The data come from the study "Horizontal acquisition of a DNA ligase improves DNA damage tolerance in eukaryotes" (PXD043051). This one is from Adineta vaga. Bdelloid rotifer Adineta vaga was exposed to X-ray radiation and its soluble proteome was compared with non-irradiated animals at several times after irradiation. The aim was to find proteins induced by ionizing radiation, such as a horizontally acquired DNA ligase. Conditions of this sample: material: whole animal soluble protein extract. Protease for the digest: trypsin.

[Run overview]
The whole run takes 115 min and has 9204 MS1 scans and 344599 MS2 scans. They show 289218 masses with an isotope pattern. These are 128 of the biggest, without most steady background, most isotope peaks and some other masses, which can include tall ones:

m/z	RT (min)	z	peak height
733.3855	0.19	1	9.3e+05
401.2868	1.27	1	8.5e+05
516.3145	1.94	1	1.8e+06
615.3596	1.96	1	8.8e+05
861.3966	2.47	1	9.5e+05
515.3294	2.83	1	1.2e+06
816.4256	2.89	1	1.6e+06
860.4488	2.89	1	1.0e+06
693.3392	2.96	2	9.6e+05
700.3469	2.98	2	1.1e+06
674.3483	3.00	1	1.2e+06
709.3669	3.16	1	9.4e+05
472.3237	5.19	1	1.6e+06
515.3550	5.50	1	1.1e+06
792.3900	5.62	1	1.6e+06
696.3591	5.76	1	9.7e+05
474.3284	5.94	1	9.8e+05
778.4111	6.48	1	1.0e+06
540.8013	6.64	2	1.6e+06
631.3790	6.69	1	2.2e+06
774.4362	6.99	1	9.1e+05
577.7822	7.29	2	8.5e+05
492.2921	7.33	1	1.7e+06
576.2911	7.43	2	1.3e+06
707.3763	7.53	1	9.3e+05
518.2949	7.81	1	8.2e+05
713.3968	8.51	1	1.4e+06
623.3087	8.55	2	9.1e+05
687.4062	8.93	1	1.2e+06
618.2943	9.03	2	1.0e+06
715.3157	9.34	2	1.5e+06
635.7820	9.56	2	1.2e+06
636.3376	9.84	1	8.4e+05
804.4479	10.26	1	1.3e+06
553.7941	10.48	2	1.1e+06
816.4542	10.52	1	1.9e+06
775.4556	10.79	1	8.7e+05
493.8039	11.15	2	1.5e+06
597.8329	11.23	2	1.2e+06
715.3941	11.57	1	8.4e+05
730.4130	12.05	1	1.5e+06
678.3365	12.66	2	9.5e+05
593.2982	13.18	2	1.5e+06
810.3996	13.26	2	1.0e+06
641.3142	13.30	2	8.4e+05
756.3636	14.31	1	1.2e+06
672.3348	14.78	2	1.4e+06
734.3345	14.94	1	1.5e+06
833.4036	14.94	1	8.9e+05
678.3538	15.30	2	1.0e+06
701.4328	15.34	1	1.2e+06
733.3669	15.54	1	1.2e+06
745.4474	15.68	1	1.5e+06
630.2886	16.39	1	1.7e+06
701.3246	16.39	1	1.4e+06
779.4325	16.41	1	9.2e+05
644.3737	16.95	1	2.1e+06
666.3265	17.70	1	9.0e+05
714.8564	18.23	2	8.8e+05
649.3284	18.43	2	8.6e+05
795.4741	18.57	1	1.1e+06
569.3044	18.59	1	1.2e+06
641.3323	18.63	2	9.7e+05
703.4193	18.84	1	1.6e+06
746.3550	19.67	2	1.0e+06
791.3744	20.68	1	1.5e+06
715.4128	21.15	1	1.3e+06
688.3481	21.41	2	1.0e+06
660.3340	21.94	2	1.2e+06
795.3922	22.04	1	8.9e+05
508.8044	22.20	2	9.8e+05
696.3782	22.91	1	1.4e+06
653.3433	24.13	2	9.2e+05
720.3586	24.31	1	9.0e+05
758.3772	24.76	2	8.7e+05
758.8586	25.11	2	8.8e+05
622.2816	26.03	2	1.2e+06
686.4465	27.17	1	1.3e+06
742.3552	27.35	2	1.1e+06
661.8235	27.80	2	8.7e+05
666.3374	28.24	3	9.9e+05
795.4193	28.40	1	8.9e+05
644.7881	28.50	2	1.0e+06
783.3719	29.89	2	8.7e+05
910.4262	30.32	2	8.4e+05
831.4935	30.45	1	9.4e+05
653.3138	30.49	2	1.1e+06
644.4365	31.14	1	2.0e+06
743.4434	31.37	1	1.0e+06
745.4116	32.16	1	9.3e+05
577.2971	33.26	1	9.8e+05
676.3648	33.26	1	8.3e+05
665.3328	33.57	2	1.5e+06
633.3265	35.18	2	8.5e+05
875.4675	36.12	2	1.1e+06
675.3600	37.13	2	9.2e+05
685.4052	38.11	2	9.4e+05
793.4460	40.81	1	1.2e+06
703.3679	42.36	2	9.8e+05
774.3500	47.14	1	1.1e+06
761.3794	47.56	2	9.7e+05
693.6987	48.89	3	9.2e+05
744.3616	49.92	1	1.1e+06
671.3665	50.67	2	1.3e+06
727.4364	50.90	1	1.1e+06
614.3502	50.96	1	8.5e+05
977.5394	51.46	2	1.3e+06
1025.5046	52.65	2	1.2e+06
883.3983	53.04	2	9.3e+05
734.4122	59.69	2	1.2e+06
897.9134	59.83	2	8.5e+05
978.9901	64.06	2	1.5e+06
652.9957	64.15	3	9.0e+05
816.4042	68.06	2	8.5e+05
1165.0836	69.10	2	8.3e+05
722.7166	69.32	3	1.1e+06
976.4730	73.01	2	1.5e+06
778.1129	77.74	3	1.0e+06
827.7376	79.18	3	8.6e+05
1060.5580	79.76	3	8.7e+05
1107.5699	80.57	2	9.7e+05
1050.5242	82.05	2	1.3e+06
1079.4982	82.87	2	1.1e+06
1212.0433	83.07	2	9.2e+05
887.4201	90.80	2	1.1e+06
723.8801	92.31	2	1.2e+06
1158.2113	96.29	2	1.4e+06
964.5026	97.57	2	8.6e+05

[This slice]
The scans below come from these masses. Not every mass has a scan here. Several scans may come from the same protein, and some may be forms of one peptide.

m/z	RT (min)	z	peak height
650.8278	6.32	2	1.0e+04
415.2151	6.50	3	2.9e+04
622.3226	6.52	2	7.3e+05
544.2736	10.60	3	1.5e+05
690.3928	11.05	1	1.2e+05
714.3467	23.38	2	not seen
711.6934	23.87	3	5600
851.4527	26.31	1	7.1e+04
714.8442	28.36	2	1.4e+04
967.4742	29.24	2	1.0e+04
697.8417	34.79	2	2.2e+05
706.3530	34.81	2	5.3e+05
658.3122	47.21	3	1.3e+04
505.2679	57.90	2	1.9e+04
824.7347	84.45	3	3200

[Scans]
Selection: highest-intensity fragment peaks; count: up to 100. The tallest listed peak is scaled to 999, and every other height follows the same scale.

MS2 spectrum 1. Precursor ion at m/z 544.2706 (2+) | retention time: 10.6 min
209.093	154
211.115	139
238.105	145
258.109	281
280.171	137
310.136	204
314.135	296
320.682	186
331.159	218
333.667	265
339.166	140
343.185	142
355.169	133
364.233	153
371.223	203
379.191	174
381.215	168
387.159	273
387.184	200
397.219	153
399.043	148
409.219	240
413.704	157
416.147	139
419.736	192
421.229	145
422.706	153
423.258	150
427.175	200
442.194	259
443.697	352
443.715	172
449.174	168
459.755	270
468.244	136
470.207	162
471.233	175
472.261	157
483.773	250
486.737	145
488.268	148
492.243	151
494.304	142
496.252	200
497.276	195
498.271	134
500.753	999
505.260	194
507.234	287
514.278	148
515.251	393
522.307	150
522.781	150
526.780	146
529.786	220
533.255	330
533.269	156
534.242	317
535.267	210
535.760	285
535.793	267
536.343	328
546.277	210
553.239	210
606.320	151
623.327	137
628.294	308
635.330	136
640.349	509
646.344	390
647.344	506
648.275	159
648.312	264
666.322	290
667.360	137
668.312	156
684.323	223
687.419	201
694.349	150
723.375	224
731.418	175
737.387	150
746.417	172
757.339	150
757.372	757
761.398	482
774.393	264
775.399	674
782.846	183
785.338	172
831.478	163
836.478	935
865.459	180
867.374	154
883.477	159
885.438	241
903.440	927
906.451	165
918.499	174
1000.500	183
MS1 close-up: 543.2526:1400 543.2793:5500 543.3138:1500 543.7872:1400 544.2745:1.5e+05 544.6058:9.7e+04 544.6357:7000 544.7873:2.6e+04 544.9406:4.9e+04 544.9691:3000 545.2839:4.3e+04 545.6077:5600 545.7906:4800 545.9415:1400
Fragment annotation: 533.26 y4 | 646.34 y5 | 774.39 y6 | 903.44 y7 | 1000.50 y8 | 500.75 y8^2 | 314.14 b3 | 442.19 b4 | 684.32 b6 | 387.18 y3-NH3 | 515.25 y4-H2O | 757.37 y6-NH3 | 379.19 y6-NH3^2 | 885.44 y7-H2O | 443.72 y7-NH3^2 | 492.24 y8-NH3^2 | 535.27 precursor-H2O^2 | 535.76 precursor-NH3^2 | 468.24 int(PEQL)
Putative IDs:
* SPEQLEQEK	high

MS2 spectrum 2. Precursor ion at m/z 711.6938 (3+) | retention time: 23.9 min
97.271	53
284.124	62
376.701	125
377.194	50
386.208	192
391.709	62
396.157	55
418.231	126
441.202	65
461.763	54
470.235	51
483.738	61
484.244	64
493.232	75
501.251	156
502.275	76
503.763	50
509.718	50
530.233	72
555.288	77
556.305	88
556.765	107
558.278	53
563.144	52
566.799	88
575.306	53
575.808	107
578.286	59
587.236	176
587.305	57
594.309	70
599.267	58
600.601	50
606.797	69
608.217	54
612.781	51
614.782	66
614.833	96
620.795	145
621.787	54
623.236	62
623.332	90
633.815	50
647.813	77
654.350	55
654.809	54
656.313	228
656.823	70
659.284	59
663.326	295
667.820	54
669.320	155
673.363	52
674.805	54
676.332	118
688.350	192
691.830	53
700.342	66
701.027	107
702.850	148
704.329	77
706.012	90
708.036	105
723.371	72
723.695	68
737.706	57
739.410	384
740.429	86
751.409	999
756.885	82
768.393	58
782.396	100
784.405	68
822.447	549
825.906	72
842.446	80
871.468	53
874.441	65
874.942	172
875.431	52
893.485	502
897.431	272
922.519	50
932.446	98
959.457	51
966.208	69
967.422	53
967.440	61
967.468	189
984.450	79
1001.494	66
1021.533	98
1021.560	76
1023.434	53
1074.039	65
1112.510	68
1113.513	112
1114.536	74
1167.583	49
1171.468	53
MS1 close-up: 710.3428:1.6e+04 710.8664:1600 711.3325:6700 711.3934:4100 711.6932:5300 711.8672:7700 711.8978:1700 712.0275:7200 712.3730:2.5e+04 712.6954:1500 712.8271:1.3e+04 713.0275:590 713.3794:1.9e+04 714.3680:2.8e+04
Fragment annotation: 418.23 y4 | 555.29 y5 | 654.35 y6 | 751.41 y7 | 822.45 y8 | 893.49 y9 | 1021.53 y10 | 676.33 y13^2 | 768.39 y15^2 | 825.91 y16^2 | 874.44 y17^2 | 967.47 y19^2 | 386.21 b4 | 669.32 b7 | 782.40 b8 | 391.71 b8^2 | 897.43 b9 | 1112.51 b11 | 556.77 b11^2 | 620.80 b12^2 | 656.31 b13^2 | 691.83 b14^2 | 502.28 y10-H2O^2 | 667.82 y13-NH3^2 | 706.01 precursor-NH3^3 | 284.12 int(ADP)
Putative IDs:
* AKADPDALDNTQAAPVHEAAK	very high

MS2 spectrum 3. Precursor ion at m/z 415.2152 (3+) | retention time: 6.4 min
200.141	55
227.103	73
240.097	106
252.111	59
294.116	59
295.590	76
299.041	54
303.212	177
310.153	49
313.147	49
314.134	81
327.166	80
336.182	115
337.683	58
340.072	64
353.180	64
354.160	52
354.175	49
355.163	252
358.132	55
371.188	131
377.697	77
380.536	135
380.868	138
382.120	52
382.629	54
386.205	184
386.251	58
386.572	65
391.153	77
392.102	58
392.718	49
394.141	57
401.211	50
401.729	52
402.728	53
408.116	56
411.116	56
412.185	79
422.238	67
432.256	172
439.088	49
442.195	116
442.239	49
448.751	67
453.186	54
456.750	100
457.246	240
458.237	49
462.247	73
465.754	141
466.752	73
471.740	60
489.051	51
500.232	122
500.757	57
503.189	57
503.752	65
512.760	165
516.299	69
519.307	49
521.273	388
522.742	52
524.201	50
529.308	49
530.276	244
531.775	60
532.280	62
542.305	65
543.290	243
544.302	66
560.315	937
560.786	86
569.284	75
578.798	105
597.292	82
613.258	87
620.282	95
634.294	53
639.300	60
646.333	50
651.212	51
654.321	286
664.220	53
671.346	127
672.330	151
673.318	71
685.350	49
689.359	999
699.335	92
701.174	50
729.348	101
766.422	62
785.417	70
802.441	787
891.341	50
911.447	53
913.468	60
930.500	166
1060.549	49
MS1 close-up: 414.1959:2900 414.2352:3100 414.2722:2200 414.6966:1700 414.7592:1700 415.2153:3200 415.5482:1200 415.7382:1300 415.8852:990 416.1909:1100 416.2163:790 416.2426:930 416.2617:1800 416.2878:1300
Compared with scan 1, this peptide measures about 156.10 Da heavier. Recurring here: scan 1's b3 and b4. Moved by the same mass, divided by the ion's charge: that scan's y4 to 689.36 (y5 here), y5 to 802.44 (y6 here), y6 to 930.50 (y7 here), y8^2 to 578.80 (y9^2 here).
Fragment annotation: 303.21 y2 | 432.26 y3 | 560.32 y4 | 689.36 y5 | 802.44 y6 | 401.73 y6^2 | 930.50 y7 | 465.75 y7^2 | 530.28 y8^2 | 578.80 y9^2 | 386.21 y9^3 | 314.13 b3 | 442.20 b4 | 542.31 y4-H2O | 543.29 y4-NH3 | 671.35 y5-H2O | 672.33 y5-NH3 | 785.42 y6-NH3 | 392.72 y6-H2O^2 | 913.47 y7-NH3 | 456.75 y7-H2O^2 | 457.25 y7-NH3^2 | 521.27 y8-H2O^2 | 227.10 int(PE) | 355.16 int(PEQ) | 500.23 int(EQLE) | 597.29 int(PEQLE)
Putative IDs:
* SPEQLEQEKR	very high

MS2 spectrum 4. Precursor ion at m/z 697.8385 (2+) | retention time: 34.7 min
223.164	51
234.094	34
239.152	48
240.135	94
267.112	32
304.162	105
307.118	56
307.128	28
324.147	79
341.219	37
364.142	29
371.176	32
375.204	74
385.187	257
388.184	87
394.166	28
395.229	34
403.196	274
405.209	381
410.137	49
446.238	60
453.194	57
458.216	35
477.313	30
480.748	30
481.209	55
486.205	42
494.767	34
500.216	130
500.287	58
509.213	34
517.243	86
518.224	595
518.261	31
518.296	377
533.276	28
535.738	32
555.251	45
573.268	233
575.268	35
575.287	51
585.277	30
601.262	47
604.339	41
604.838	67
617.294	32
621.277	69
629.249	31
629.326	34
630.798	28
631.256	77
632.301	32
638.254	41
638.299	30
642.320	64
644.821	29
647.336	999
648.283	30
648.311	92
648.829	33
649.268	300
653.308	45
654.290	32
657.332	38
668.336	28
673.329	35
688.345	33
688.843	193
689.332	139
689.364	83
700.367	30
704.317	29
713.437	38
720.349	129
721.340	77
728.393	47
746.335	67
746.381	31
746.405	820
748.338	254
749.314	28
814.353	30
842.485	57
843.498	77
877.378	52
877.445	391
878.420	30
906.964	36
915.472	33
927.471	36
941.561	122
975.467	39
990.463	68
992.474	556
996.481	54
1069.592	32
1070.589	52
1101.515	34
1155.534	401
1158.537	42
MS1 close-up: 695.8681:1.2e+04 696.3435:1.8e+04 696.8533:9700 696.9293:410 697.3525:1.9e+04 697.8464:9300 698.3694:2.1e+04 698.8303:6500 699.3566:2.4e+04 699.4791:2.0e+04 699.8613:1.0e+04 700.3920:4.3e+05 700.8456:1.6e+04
Fragment annotation: 304.16 y2 | 405.21 y3 | 518.30 y4 | 647.34 y5 | 746.41 y6 | 877.45 y7 | 992.47 y8 | 1155.53 y9 | 642.32 y10^2 | 240.14 b2 | 403.20 b3 | 518.22 b4 | 649.27 b5 | 748.34 b6 | 877.38 b7 | 990.46 b8 | 388.18 y3-NH3 | 500.29 y4-H2O | 629.33 y5-H2O | 728.39 y6-H2O | 385.19 b3-H2O | 500.22 b4-H2O | 631.26 b5-H2O | 375.20 a3 | 410.14 int(YDM)
Putative IDs:
* (-17.03)-QKYDMVELTER	very high

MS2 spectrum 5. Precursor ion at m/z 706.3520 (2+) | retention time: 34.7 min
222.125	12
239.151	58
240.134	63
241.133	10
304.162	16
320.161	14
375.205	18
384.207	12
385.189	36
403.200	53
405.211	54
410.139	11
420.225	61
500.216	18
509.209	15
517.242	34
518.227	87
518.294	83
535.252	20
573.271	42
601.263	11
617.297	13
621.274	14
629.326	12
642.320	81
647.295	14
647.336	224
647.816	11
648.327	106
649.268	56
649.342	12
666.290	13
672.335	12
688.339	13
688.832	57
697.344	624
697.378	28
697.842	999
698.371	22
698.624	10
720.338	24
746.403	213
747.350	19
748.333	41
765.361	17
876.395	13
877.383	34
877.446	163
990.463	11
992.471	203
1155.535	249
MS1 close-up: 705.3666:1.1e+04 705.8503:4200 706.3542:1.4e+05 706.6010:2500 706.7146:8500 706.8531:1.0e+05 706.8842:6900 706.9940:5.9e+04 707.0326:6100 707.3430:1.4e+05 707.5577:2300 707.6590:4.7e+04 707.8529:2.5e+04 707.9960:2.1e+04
Compared with scan 4, this peptide measures about 17.03 Da heavier. The peaks in common include that scan's y3, y4, y5, y6, y7, y8, y9 and y10^2. Moved by the same mass: that scan's b3 to 420.23, b4 to 535.25, b5 to 666.29, b6 to 765.36.
Fragment annotation: 304.16 y2 | 405.21 y3 | 518.29 y4 | 647.34 y5 | 746.40 y6 | 877.45 y7 | 992.47 y8 | 1155.54 y9 | 642.32 y10^2 | 420.23 b3 | 535.25 b4 | 666.29 b5 | 765.36 b6 | 629.33 y5-H2O | 239.15 b2-H2O | 240.13 b2-NH3 | 403.20 b3-NH3 | 517.24 b4-H2O | 518.23 b4-NH3 | 649.27 b5-NH3 | 747.35 b6-H2O | 748.33 b6-NH3 | 876.40 b7-H2O | 877.38 b7-NH3 | 990.46 b8-NH3 | 697.34 precursor-H2O^2 | 697.84 precursor-NH3^2 | 410.14 int(YDM) | 509.21 int(YDMV)
Putative IDs:
* QKYDMVELTER	very high

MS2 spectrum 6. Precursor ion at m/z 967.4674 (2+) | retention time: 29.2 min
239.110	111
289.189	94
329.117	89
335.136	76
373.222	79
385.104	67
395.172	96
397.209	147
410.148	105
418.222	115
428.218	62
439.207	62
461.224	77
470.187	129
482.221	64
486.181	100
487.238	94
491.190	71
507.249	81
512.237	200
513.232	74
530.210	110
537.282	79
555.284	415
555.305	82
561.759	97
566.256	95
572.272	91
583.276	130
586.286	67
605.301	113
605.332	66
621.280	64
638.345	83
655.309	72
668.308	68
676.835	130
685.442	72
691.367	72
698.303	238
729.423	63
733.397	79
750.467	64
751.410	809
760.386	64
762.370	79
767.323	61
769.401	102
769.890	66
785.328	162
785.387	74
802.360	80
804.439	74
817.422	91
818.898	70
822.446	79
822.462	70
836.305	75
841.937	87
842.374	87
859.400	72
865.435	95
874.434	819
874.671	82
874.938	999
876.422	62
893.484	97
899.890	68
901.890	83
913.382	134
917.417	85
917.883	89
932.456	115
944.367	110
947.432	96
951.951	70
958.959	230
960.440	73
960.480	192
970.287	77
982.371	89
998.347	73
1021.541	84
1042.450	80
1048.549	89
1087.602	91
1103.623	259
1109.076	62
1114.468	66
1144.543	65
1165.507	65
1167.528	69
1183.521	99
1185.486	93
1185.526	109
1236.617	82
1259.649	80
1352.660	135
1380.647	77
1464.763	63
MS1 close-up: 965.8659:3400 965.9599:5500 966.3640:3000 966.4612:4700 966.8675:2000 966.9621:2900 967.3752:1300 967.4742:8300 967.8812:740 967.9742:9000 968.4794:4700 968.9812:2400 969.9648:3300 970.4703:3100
Compared with scan 2, the neutral mass is about 199.14 Da lighter. Shared peaks include that scan's y4, y5, y7, y8, y9, y10 and y17^2. Moved by the same mass: scan 2's b7 to 470.19 (b5 here), b9 to 698.30 (b7 here), b11 to 913.38 (b9 here).
Fragment annotation: 289.19 y3 | 418.22 y4 | 555.28 y5 | 751.41 y7 | 822.45 y8 | 893.48 y9 | 1021.54 y10 | 1236.62 y12 | 1464.76 y14 | 874.43 y17^2 | 470.19 b5 | 583.28 b6 | 698.30 b7 | 913.38 b9 | 1183.52 b12 | 537.28 y5-H2O | 733.40 y7-H2O | 804.44 y8-H2O | 865.44 y17-H2O^2 | 1165.51 b12-H2O | 958.96 precursor-NH3^2 | 397.21 int(PDAL) | 512.24 int(PDALD) | 605.30 int(PVHEAA) | 874.94 y17^2 M+1
Putative IDs:
* ADPDALDNTQAAPVHEAAK	very high

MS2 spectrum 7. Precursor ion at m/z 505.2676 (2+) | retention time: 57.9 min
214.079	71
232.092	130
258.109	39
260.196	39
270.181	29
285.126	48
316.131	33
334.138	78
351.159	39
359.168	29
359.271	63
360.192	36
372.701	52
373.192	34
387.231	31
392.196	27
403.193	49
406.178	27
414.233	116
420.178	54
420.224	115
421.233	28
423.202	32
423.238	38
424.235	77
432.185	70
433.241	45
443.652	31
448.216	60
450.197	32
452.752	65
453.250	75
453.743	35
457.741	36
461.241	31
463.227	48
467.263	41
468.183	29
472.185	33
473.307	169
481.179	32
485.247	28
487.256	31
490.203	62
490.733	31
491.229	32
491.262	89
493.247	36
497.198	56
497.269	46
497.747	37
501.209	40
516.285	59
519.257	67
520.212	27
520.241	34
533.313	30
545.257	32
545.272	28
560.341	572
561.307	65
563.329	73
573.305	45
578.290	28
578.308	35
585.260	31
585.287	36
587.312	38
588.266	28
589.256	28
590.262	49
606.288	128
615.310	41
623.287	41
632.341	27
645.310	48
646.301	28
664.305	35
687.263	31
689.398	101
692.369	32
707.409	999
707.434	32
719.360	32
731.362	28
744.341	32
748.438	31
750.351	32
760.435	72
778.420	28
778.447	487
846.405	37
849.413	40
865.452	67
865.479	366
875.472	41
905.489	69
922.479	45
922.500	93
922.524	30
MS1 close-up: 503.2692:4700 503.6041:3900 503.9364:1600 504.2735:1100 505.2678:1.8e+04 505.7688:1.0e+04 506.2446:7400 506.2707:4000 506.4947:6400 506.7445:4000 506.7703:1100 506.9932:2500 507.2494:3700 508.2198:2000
Fragment annotation: 260.20 y2 | 359.27 y3 | 473.31 y4 | 560.34 y5 | 707.41 y6 | 778.45 y7 | 865.48 y8 | 433.24 y8^2 | 922.50 y9 | 232.09 b3 | 450.20 b5 | 750.35 b8 | 689.40 y6-H2O | 760.44 y7-H2O | 424.24 y8-H2O^2 | 905.49 y9-NH3 | 452.75 y9-H2O^2 | 214.08 b3-H2O | 432.19 b5-H2O | 846.41 b9-NH3 | 414.23 int(SNVL) | 448.22 int(FSNV)
Putative IDs:
* SGSAFSNVLK	very high

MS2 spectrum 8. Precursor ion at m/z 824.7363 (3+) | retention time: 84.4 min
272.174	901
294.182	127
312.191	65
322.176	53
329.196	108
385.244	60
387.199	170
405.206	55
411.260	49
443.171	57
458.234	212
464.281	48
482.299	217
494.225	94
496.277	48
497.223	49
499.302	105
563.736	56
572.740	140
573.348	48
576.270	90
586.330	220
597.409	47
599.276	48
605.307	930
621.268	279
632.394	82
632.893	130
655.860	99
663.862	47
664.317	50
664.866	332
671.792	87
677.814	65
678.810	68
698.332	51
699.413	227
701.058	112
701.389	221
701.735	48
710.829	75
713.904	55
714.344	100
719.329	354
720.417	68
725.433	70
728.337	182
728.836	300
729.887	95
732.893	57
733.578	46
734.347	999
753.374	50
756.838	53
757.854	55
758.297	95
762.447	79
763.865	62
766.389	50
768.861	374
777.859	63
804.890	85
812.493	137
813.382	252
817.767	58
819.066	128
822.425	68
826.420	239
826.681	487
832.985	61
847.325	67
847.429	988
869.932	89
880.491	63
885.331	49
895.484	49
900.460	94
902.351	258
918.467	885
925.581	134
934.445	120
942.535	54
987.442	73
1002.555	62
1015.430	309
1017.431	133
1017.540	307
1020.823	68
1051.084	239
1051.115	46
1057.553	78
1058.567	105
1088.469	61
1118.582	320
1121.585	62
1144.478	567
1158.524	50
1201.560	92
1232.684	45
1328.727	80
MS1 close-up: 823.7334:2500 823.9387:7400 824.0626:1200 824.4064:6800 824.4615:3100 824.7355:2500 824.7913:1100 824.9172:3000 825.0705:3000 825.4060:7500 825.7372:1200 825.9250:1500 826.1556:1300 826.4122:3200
Fragment annotation: none made
Putative IDs: none found

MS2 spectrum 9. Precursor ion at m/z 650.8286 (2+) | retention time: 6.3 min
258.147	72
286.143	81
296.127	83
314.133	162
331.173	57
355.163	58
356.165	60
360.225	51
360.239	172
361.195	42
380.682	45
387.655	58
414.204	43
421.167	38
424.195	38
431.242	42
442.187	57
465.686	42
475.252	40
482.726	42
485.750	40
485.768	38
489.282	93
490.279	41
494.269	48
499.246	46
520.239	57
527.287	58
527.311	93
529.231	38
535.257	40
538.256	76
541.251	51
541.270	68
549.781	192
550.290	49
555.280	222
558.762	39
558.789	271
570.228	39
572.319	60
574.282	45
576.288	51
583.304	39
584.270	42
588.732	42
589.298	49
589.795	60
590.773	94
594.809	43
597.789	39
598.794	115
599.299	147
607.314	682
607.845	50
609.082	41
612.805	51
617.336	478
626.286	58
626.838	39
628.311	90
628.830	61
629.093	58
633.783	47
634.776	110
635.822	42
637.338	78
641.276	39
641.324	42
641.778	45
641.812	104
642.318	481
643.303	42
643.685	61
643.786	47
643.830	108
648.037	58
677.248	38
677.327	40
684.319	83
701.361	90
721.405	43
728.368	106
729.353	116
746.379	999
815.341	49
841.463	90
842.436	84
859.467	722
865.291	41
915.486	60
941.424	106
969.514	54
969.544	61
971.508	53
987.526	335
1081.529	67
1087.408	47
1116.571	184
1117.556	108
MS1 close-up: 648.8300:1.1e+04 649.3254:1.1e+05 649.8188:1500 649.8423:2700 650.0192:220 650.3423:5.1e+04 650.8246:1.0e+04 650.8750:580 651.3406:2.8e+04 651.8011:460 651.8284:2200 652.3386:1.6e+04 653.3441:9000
Against scan 3, the neutral mass is about 57.02 Da heavier. Recurring here: scan 3's b3 and b4. Shifted by that mass: scan 3's y2 to 360.24, y3 to 489.28, y4 to 617.34, y5 to 746.38, y6 to 859.47.
Fragment annotation: 360.24 y2 | 489.28 y3 | 617.34 y4 | 746.38 y5 | 859.47 y6 | 987.53 y7 | 494.27 y7^2 | 1116.57 y8 | 558.79 y8^2 | 607.31 y9^2 | 314.13 b3 | 442.19 b4 | 555.28 b5 | 684.32 b6 | 941.42 b8 | 728.37 y5-H2O | 729.35 y5-NH3 | 841.46 y6-H2O | 842.44 y6-NH3 | 969.51 y7-H2O | 485.75 y7-NH3^2 | 549.78 y8-H2O^2 | 598.79 y9-NH3^2 | 296.13 b3-H2O | 538.26 b5-NH3 | 286.14 a3 | 527.29 a5 | 641.81 precursor-H2O^2 | 642.32 precursor-NH3^2 | 355.16 int(PEQ) | 599.30 y9-NH3^2 M+1
Putative IDs:
* SPEQLEQEK(+57.02)R	moderate

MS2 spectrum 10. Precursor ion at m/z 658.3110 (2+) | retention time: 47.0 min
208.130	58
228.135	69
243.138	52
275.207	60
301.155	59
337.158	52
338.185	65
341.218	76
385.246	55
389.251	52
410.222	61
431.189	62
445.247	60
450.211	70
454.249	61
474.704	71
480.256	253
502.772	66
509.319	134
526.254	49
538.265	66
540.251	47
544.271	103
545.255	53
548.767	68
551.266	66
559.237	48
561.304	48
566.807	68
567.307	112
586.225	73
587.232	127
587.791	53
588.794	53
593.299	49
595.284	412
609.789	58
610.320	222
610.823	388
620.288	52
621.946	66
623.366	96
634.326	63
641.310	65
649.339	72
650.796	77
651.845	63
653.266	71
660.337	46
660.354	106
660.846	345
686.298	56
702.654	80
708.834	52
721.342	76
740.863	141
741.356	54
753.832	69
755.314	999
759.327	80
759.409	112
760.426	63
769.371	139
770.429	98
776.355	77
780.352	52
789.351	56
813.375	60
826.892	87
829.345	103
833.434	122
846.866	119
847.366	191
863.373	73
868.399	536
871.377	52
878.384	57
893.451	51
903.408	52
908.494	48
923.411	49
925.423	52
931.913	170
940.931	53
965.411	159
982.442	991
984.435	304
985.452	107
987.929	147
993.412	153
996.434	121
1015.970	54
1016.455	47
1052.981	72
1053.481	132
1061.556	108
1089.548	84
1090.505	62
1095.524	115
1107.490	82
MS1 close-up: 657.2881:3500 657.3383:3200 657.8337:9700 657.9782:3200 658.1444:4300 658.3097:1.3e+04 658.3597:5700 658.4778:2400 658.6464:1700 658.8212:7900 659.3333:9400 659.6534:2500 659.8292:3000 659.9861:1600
Fragment annotation: 338.19 y2 | 480.26 y4 | 595.28 y5 | 755.31 y6 | 868.40 y7 | 982.44 y8 | 1095.52 y9 | 561.30 b5 | 721.34 b6 | 965.41 y8-NH3 | 431.19 b4-NH3 | 544.27 b5-NH3 | 341.22 int(INL)
Putative IDs:
* GYINLC(+57.02)DAAYR	moderate
* GYINIC(+57.02)DAAYR	very low

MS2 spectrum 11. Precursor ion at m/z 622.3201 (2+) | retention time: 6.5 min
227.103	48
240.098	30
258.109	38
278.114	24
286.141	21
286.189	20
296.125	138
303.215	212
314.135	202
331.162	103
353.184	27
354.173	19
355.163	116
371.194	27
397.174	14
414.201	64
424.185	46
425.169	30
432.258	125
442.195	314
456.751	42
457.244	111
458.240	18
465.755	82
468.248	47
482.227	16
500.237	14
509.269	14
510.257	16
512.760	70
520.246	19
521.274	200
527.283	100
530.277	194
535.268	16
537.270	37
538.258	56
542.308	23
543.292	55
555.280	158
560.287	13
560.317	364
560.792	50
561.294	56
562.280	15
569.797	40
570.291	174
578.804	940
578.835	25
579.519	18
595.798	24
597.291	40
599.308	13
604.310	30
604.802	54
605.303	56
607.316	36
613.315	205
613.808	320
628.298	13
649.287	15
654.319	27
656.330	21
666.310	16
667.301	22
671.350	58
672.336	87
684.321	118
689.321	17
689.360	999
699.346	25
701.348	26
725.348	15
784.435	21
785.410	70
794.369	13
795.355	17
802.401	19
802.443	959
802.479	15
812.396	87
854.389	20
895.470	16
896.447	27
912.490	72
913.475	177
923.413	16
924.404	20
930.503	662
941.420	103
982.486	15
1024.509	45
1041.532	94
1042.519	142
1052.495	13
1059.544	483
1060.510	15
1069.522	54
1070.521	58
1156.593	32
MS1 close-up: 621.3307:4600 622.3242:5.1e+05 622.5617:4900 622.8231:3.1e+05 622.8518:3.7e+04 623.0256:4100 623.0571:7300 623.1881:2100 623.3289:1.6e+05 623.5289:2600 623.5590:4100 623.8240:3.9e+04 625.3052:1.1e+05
Same neutral mass as scan 3, in a different charge state and at about the same time. The peaks in common include that scan's y3, y4, y5, y6, y7, y7^2, y8^2 and y9^2.
Fragment annotation: 303.22 y2 | 432.26 y3 | 560.32 y4 | 689.36 y5 | 802.44 y6 | 930.50 y7 | 465.76 y7^2 | 1059.54 y8 | 530.28 y8^2 | 1156.59 y9 | 578.80 y9^2 | 314.14 b3 | 442.20 b4 | 555.28 b5 | 684.32 b6 | 941.42 b8 | 1069.52 b9 | 535.27 b9^2 | 286.19 y2-NH3 | 542.31 y4-H2O | 543.29 y4-NH3 | 671.35 y5-H2O | 672.34 y5-NH3 | 784.44 y6-H2O | 785.41 y6-NH3 | 912.49 y7-H2O | 913.48 y7-NH3 | 456.75 y7-H2O^2 | 457.24 y7-NH3^2 | 1041.53 y8-H2O | 1042.52 y8-NH3 | 521.27 y8-H2O^2 | 569.80 y9-H2O^2 | 570.29 y9-NH3^2 | 296.13 b3-H2O | 424.19 b4-H2O | 425.17 b4-NH3 | 537.27 b5-H2O | 538.26 b5-NH3 | 666.31 b6-H2O | 667.30 b6-NH3 | 794.37 b7-H2O | 795.36 b7-NH3 | 923.41 b8-H2O | 924.40 b8-NH3 | 1052.50 b9-NH3 | 286.14 a3 | 414.20 a4 | 527.28 a5 | 656.33 a6 | 613.32 precursor-H2O^2 | 613.81 precursor-NH3^2 | 227.10 int(PE) | 240.10 int(EQ-H2O) | 258.11 int(EQ) | 353.18 int(EQL-H2O) | 355.16 int(PEQ) | 371.19 int(EQL) | 468.25 int(PEQL) | 500.24 int(EQLE) | 597.29 int(PEQLE) | 725.35 int(PEQLEQ) | 1070.52 b9 M+1
Putative IDs:
* SPEQLEQEKR	very high

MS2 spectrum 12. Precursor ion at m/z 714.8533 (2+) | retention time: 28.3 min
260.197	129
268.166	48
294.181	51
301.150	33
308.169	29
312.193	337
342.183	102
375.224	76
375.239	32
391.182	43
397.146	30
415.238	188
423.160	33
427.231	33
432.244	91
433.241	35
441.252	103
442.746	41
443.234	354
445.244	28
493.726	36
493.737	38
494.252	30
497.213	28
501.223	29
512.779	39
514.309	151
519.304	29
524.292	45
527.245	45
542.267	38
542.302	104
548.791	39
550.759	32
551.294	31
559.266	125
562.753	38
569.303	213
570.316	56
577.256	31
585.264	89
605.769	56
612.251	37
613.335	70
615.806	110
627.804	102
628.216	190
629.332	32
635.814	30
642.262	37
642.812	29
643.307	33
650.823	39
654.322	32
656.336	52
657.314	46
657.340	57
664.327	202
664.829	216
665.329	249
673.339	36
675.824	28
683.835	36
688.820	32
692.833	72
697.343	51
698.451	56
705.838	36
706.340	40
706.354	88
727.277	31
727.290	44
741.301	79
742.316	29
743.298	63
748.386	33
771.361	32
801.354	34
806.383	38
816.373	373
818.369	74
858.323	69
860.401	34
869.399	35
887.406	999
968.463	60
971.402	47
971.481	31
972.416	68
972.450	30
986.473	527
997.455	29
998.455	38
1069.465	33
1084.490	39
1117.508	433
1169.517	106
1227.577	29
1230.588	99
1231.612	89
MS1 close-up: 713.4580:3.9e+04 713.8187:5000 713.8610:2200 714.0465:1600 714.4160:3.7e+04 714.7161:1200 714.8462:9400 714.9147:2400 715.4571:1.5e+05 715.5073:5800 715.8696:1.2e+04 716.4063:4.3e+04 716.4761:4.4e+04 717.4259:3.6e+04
Fragment annotation: 260.20 y2 | 375.22 y3 | 432.24 y4 | 569.30 y5 | 656.34 y6 | 816.37 y7 | 887.41 y8 | 986.47 y9 | 493.74 y9^2 | 1117.51 y10 | 559.27 y10^2 | 1230.59 y11 | 615.81 y11^2 | 664.33 y12^2 | 312.19 b3 | 443.23 b4 | 542.30 b5 | 613.34 b6 | 860.40 b8 | 997.46 b9 | 1169.52 b11 | 585.26 b11^2 | 551.29 y5-H2O | 869.40 y8-H2O | 968.46 y9-H2O | 294.18 b3-H2O | 524.29 b5-H2O | 415.24 a4 | 514.31 a5 | 705.84 precursor-H2O^2 | 706.34 precursor-NH3^2 | 342.18 int(PLM) | 397.15 int(SHGD) | 441.25 int(PLMV) | 664.83 y12^2 M+1 | 665.33 y12^2 M+2
Putative IDs:
* TPLMVAC(+57.02)SHGDIK	very high

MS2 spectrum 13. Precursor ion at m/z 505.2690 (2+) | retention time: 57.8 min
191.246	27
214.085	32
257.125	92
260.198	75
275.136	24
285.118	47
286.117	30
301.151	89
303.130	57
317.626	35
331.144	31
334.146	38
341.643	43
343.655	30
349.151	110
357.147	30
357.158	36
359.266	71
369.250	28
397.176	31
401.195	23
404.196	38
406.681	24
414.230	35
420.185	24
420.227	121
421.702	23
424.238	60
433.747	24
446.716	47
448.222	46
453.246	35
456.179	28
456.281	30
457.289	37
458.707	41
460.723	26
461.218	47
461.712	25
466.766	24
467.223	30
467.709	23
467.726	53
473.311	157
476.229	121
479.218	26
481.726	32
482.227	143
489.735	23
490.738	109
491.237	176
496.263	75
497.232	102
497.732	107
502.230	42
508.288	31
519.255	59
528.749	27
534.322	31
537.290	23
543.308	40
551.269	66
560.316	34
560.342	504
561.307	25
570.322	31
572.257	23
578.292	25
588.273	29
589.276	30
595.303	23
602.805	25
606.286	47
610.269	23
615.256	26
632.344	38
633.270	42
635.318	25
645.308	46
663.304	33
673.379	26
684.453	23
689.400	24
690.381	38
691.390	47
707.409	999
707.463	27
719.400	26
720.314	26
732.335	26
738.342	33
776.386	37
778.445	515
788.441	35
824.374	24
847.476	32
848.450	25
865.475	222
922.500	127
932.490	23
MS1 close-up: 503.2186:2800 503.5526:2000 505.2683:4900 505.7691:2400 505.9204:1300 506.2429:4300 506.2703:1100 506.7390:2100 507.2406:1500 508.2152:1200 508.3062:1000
Same precursor as scan 7 and at about the same time. Shared peaks include scan 7's y2, y3, y4, y5, y6, y7, y8 and y9.
Fragment annotation: 260.20 y2 | 359.27 y3 | 473.31 y4 | 560.34 y5 | 707.41 y6 | 778.45 y7 | 865.48 y8 | 922.50 y9 | 303.13 b4 | 456.28 y4-NH3 | 689.40 y6-H2O | 690.38 y6-NH3 | 847.48 y8-H2O | 848.45 y8-NH3 | 424.24 y8-H2O^2 | 214.09 b3-H2O | 285.12 b4-H2O | 732.34 b8-H2O | 275.14 a4 | 496.26 precursor-H2O^2 | 301.15 int(SNV) | 349.15 int(FSN) | 420.19 int(AFSN) | 448.22 int(FSNV)
Putative IDs:
* SGSAFSNVLK	very high

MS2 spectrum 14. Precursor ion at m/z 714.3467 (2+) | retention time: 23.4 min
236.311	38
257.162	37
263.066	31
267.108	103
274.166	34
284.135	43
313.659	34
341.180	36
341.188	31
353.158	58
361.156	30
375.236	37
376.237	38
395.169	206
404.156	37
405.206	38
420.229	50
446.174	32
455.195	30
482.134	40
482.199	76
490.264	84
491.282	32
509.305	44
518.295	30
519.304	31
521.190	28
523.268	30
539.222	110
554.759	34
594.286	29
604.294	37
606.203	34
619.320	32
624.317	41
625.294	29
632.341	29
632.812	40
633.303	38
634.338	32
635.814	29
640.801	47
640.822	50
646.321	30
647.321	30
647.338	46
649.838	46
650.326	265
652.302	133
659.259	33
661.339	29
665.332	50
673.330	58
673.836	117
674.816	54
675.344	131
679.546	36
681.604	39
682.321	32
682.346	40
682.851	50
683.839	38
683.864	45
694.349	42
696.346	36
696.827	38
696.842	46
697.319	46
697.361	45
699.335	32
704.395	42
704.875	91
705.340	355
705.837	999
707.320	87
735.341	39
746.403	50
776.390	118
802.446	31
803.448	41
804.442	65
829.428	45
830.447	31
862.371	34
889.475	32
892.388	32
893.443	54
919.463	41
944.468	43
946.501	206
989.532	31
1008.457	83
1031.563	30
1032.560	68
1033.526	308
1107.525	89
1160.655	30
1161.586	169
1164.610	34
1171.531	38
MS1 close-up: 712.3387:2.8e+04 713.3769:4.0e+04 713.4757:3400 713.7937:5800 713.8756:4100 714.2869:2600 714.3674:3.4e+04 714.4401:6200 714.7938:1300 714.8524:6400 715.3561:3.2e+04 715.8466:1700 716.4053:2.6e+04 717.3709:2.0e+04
Relative to scan 5, the neutral mass is about 15.99 Da heavier. Recurring here: scan 5's b3, y3, y4, y5 and y6. Moved by the same mass, divided by the ion's charge: scan 5's y7 to 893.44, y8 to 1008.46, y9 to 1171.53, y10^2 to 650.33.
Fragment annotation: 405.21 y3 | 518.30 y4 | 647.34 y5 | 746.40 y6 | 893.44 y7 | 1008.46 y8 | 1171.53 y9 | 650.33 y10^2 | 257.16 b2 | 420.23 b3 | 944.47 y8-CH4SO | 892.39 b7-H2O | 682.35 precursor-CH4SO^2 | 705.34 precursor-H2O^2 | 705.84 precursor-NH3^2 | 682.85 precursor-CH4SO^2 M+1
Putative IDs:
* QKYDM(+15.99)VELTER	very high

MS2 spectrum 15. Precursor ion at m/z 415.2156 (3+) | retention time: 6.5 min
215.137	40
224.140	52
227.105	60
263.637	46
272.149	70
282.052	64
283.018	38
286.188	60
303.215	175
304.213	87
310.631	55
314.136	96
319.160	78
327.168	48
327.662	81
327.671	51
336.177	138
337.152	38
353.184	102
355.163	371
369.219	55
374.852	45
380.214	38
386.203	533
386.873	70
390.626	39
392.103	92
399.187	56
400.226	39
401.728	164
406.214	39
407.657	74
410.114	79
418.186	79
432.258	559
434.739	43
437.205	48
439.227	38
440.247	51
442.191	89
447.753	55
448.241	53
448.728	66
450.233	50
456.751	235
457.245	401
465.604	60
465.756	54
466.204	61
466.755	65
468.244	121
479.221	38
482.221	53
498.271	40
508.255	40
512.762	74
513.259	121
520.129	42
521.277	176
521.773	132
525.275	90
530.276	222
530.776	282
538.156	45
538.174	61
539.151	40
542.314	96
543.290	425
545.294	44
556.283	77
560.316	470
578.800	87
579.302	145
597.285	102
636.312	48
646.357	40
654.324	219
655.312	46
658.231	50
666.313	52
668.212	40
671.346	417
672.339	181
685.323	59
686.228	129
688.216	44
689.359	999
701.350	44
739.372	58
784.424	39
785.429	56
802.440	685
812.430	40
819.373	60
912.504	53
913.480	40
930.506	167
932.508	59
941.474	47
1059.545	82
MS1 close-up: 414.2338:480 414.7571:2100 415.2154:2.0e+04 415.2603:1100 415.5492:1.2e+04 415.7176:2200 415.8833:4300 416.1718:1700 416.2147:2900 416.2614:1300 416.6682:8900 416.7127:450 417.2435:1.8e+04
Same neutral mass as scan 11, at another charge and at about the same time. Shared peaks include scan 11's y4, y5, y6, y7, y7^2, y8, y8^2 and y9^2.
Fragment annotation: 303.22 y2 | 432.26 y3 | 560.32 y4 | 689.36 y5 | 802.44 y6 | 401.73 y6^2 | 930.51 y7 | 465.76 y7^2 | 1059.55 y8 | 530.28 y8^2 | 578.80 y9^2 | 386.20 y9^3 | 314.14 b3 | 442.19 b4 | 286.19 y2-NH3 | 543.29 y4-NH3 | 272.15 y4-NH3^2 | 671.35 y5-H2O | 672.34 y5-NH3 | 336.18 y5-H2O^2 | 913.48 y7-NH3 | 456.75 y7-H2O^2 | 457.25 y7-NH3^2 | 666.31 b6-H2O | 227.11 int(PE) | 337.15 int(PEQ-H2O) | 355.16 int(PEQ) | 468.24 int(PEQL) | 530.78 y8^2 M+1
Putative IDs:
* SPEQLEQEKR	very high

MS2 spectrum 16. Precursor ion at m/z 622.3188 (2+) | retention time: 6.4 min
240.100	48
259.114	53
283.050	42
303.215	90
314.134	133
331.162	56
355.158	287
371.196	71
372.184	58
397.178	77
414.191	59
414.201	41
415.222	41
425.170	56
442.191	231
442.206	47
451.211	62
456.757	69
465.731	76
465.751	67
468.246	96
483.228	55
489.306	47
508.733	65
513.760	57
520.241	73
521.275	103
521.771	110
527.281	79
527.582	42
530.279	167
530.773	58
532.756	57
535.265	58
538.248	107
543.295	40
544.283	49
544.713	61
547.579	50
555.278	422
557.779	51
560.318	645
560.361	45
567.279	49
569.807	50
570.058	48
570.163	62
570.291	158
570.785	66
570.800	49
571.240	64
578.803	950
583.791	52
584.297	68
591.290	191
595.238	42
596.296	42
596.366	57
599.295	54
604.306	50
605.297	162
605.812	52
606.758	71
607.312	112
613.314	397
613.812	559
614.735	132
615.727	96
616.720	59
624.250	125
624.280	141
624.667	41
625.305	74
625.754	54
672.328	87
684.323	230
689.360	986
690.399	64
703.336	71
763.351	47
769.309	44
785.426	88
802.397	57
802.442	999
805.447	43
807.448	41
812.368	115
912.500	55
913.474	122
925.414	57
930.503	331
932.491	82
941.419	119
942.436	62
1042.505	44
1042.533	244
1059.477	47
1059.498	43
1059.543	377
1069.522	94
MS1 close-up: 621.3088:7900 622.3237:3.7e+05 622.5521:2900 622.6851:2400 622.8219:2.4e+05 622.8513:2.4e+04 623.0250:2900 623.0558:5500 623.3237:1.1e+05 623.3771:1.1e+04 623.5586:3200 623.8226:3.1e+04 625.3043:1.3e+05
The same neutral mass as scan 3, at another charge and at about the same time. Recurring here: that scan's y2, y4, y5, y6, y7, y7^2, y8^2 and y9^2.
Fragment annotation: 303.22 y2 | 560.32 y4 | 689.36 y5 | 802.44 y6 | 930.50 y7 | 465.75 y7^2 | 1059.54 y8 | 530.28 y8^2 | 578.80 y9^2 | 314.13 b3 | 442.19 b4 | 555.28 b5 | 684.32 b6 | 812.37 b7 | 941.42 b8 | 1069.52 b9 | 535.27 b9^2 | 543.30 y4-NH3 | 672.33 y5-NH3 | 785.43 y6-NH3 | 912.50 y7-H2O | 913.47 y7-NH3 | 456.76 y7-H2O^2 | 1042.51 y8-NH3 | 521.28 y8-H2O^2 | 521.77 y8-NH3^2 | 569.81 y9-H2O^2 | 570.29 y9-NH3^2 | 425.17 b4-NH3 | 538.25 b5-NH3 | 414.20 a4 | 527.28 a5 | 613.31 precursor-H2O^2 | 613.81 precursor-NH3^2 | 371.20 int(EQL) | 468.25 int(PEQL)
Putative IDs:
* SPEQLEQEKR	very high

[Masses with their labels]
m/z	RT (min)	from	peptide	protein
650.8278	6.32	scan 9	SPEQLEQEK(+57.02)R (uncertain)	Troponin T, skeletal muscle (A0A813UL32), if the peptide is right
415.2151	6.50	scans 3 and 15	SPEQLEQEKR	Troponin T, skeletal muscle (A0A813UL32)
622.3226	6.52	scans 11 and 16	SPEQLEQEKR	Troponin T, skeletal muscle (A0A813UL32)
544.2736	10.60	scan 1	SPEQLEQEK	Troponin T, skeletal muscle (A0A813UL32)
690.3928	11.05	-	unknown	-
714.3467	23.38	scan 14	QKYDM(+15.99)VELTER	Troponin T, skeletal muscle (A0A813UL32)
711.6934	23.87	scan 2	AKADPDALDNTQAAPVHEAAK	Uncharacterized protein (A0A814DS38)
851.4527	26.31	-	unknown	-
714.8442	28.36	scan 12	TPLMVAC(+57.02)SHGDIK	a variant or close relative of Uncharacterized protein (A0A814DS38)
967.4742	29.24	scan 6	ADPDALDNTQAAPVHEAAK	Uncharacterized protein (A0A814DS38)
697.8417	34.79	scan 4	(-17.03)-QKYDMVELTER	Troponin T, skeletal muscle (A0A813UL32)
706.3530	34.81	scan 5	QKYDMVELTER	Troponin T, skeletal muscle (A0A813UL32)
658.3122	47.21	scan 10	GYINLC(+57.02)DAAYR (I or L uncertain)	Uncharacterized protein (A0A814DS38)
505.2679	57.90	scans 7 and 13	SGSAFSNVLK	Troponin T, skeletal muscle (A0A813UL32)
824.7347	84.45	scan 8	unknown	-

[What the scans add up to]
- Scans 1, 3, 4, 5, 7, 11, 13, 14, 15 and 16: 4 peptides of Troponin T, skeletal muscle (XAT740_LOCUS4153, A0A813UL32, Adineta ricciae). These scans cover residues 35-44, 52-61 and 109-119 of its 261 residues. Scan 9 may belong here too.
- Scans 2, 6, 10 and 12: 4 peptides of Uncharacterized protein (EDS130_LOCUS8887, A0A814DS38, Adineta ricciae) or of its close relatives.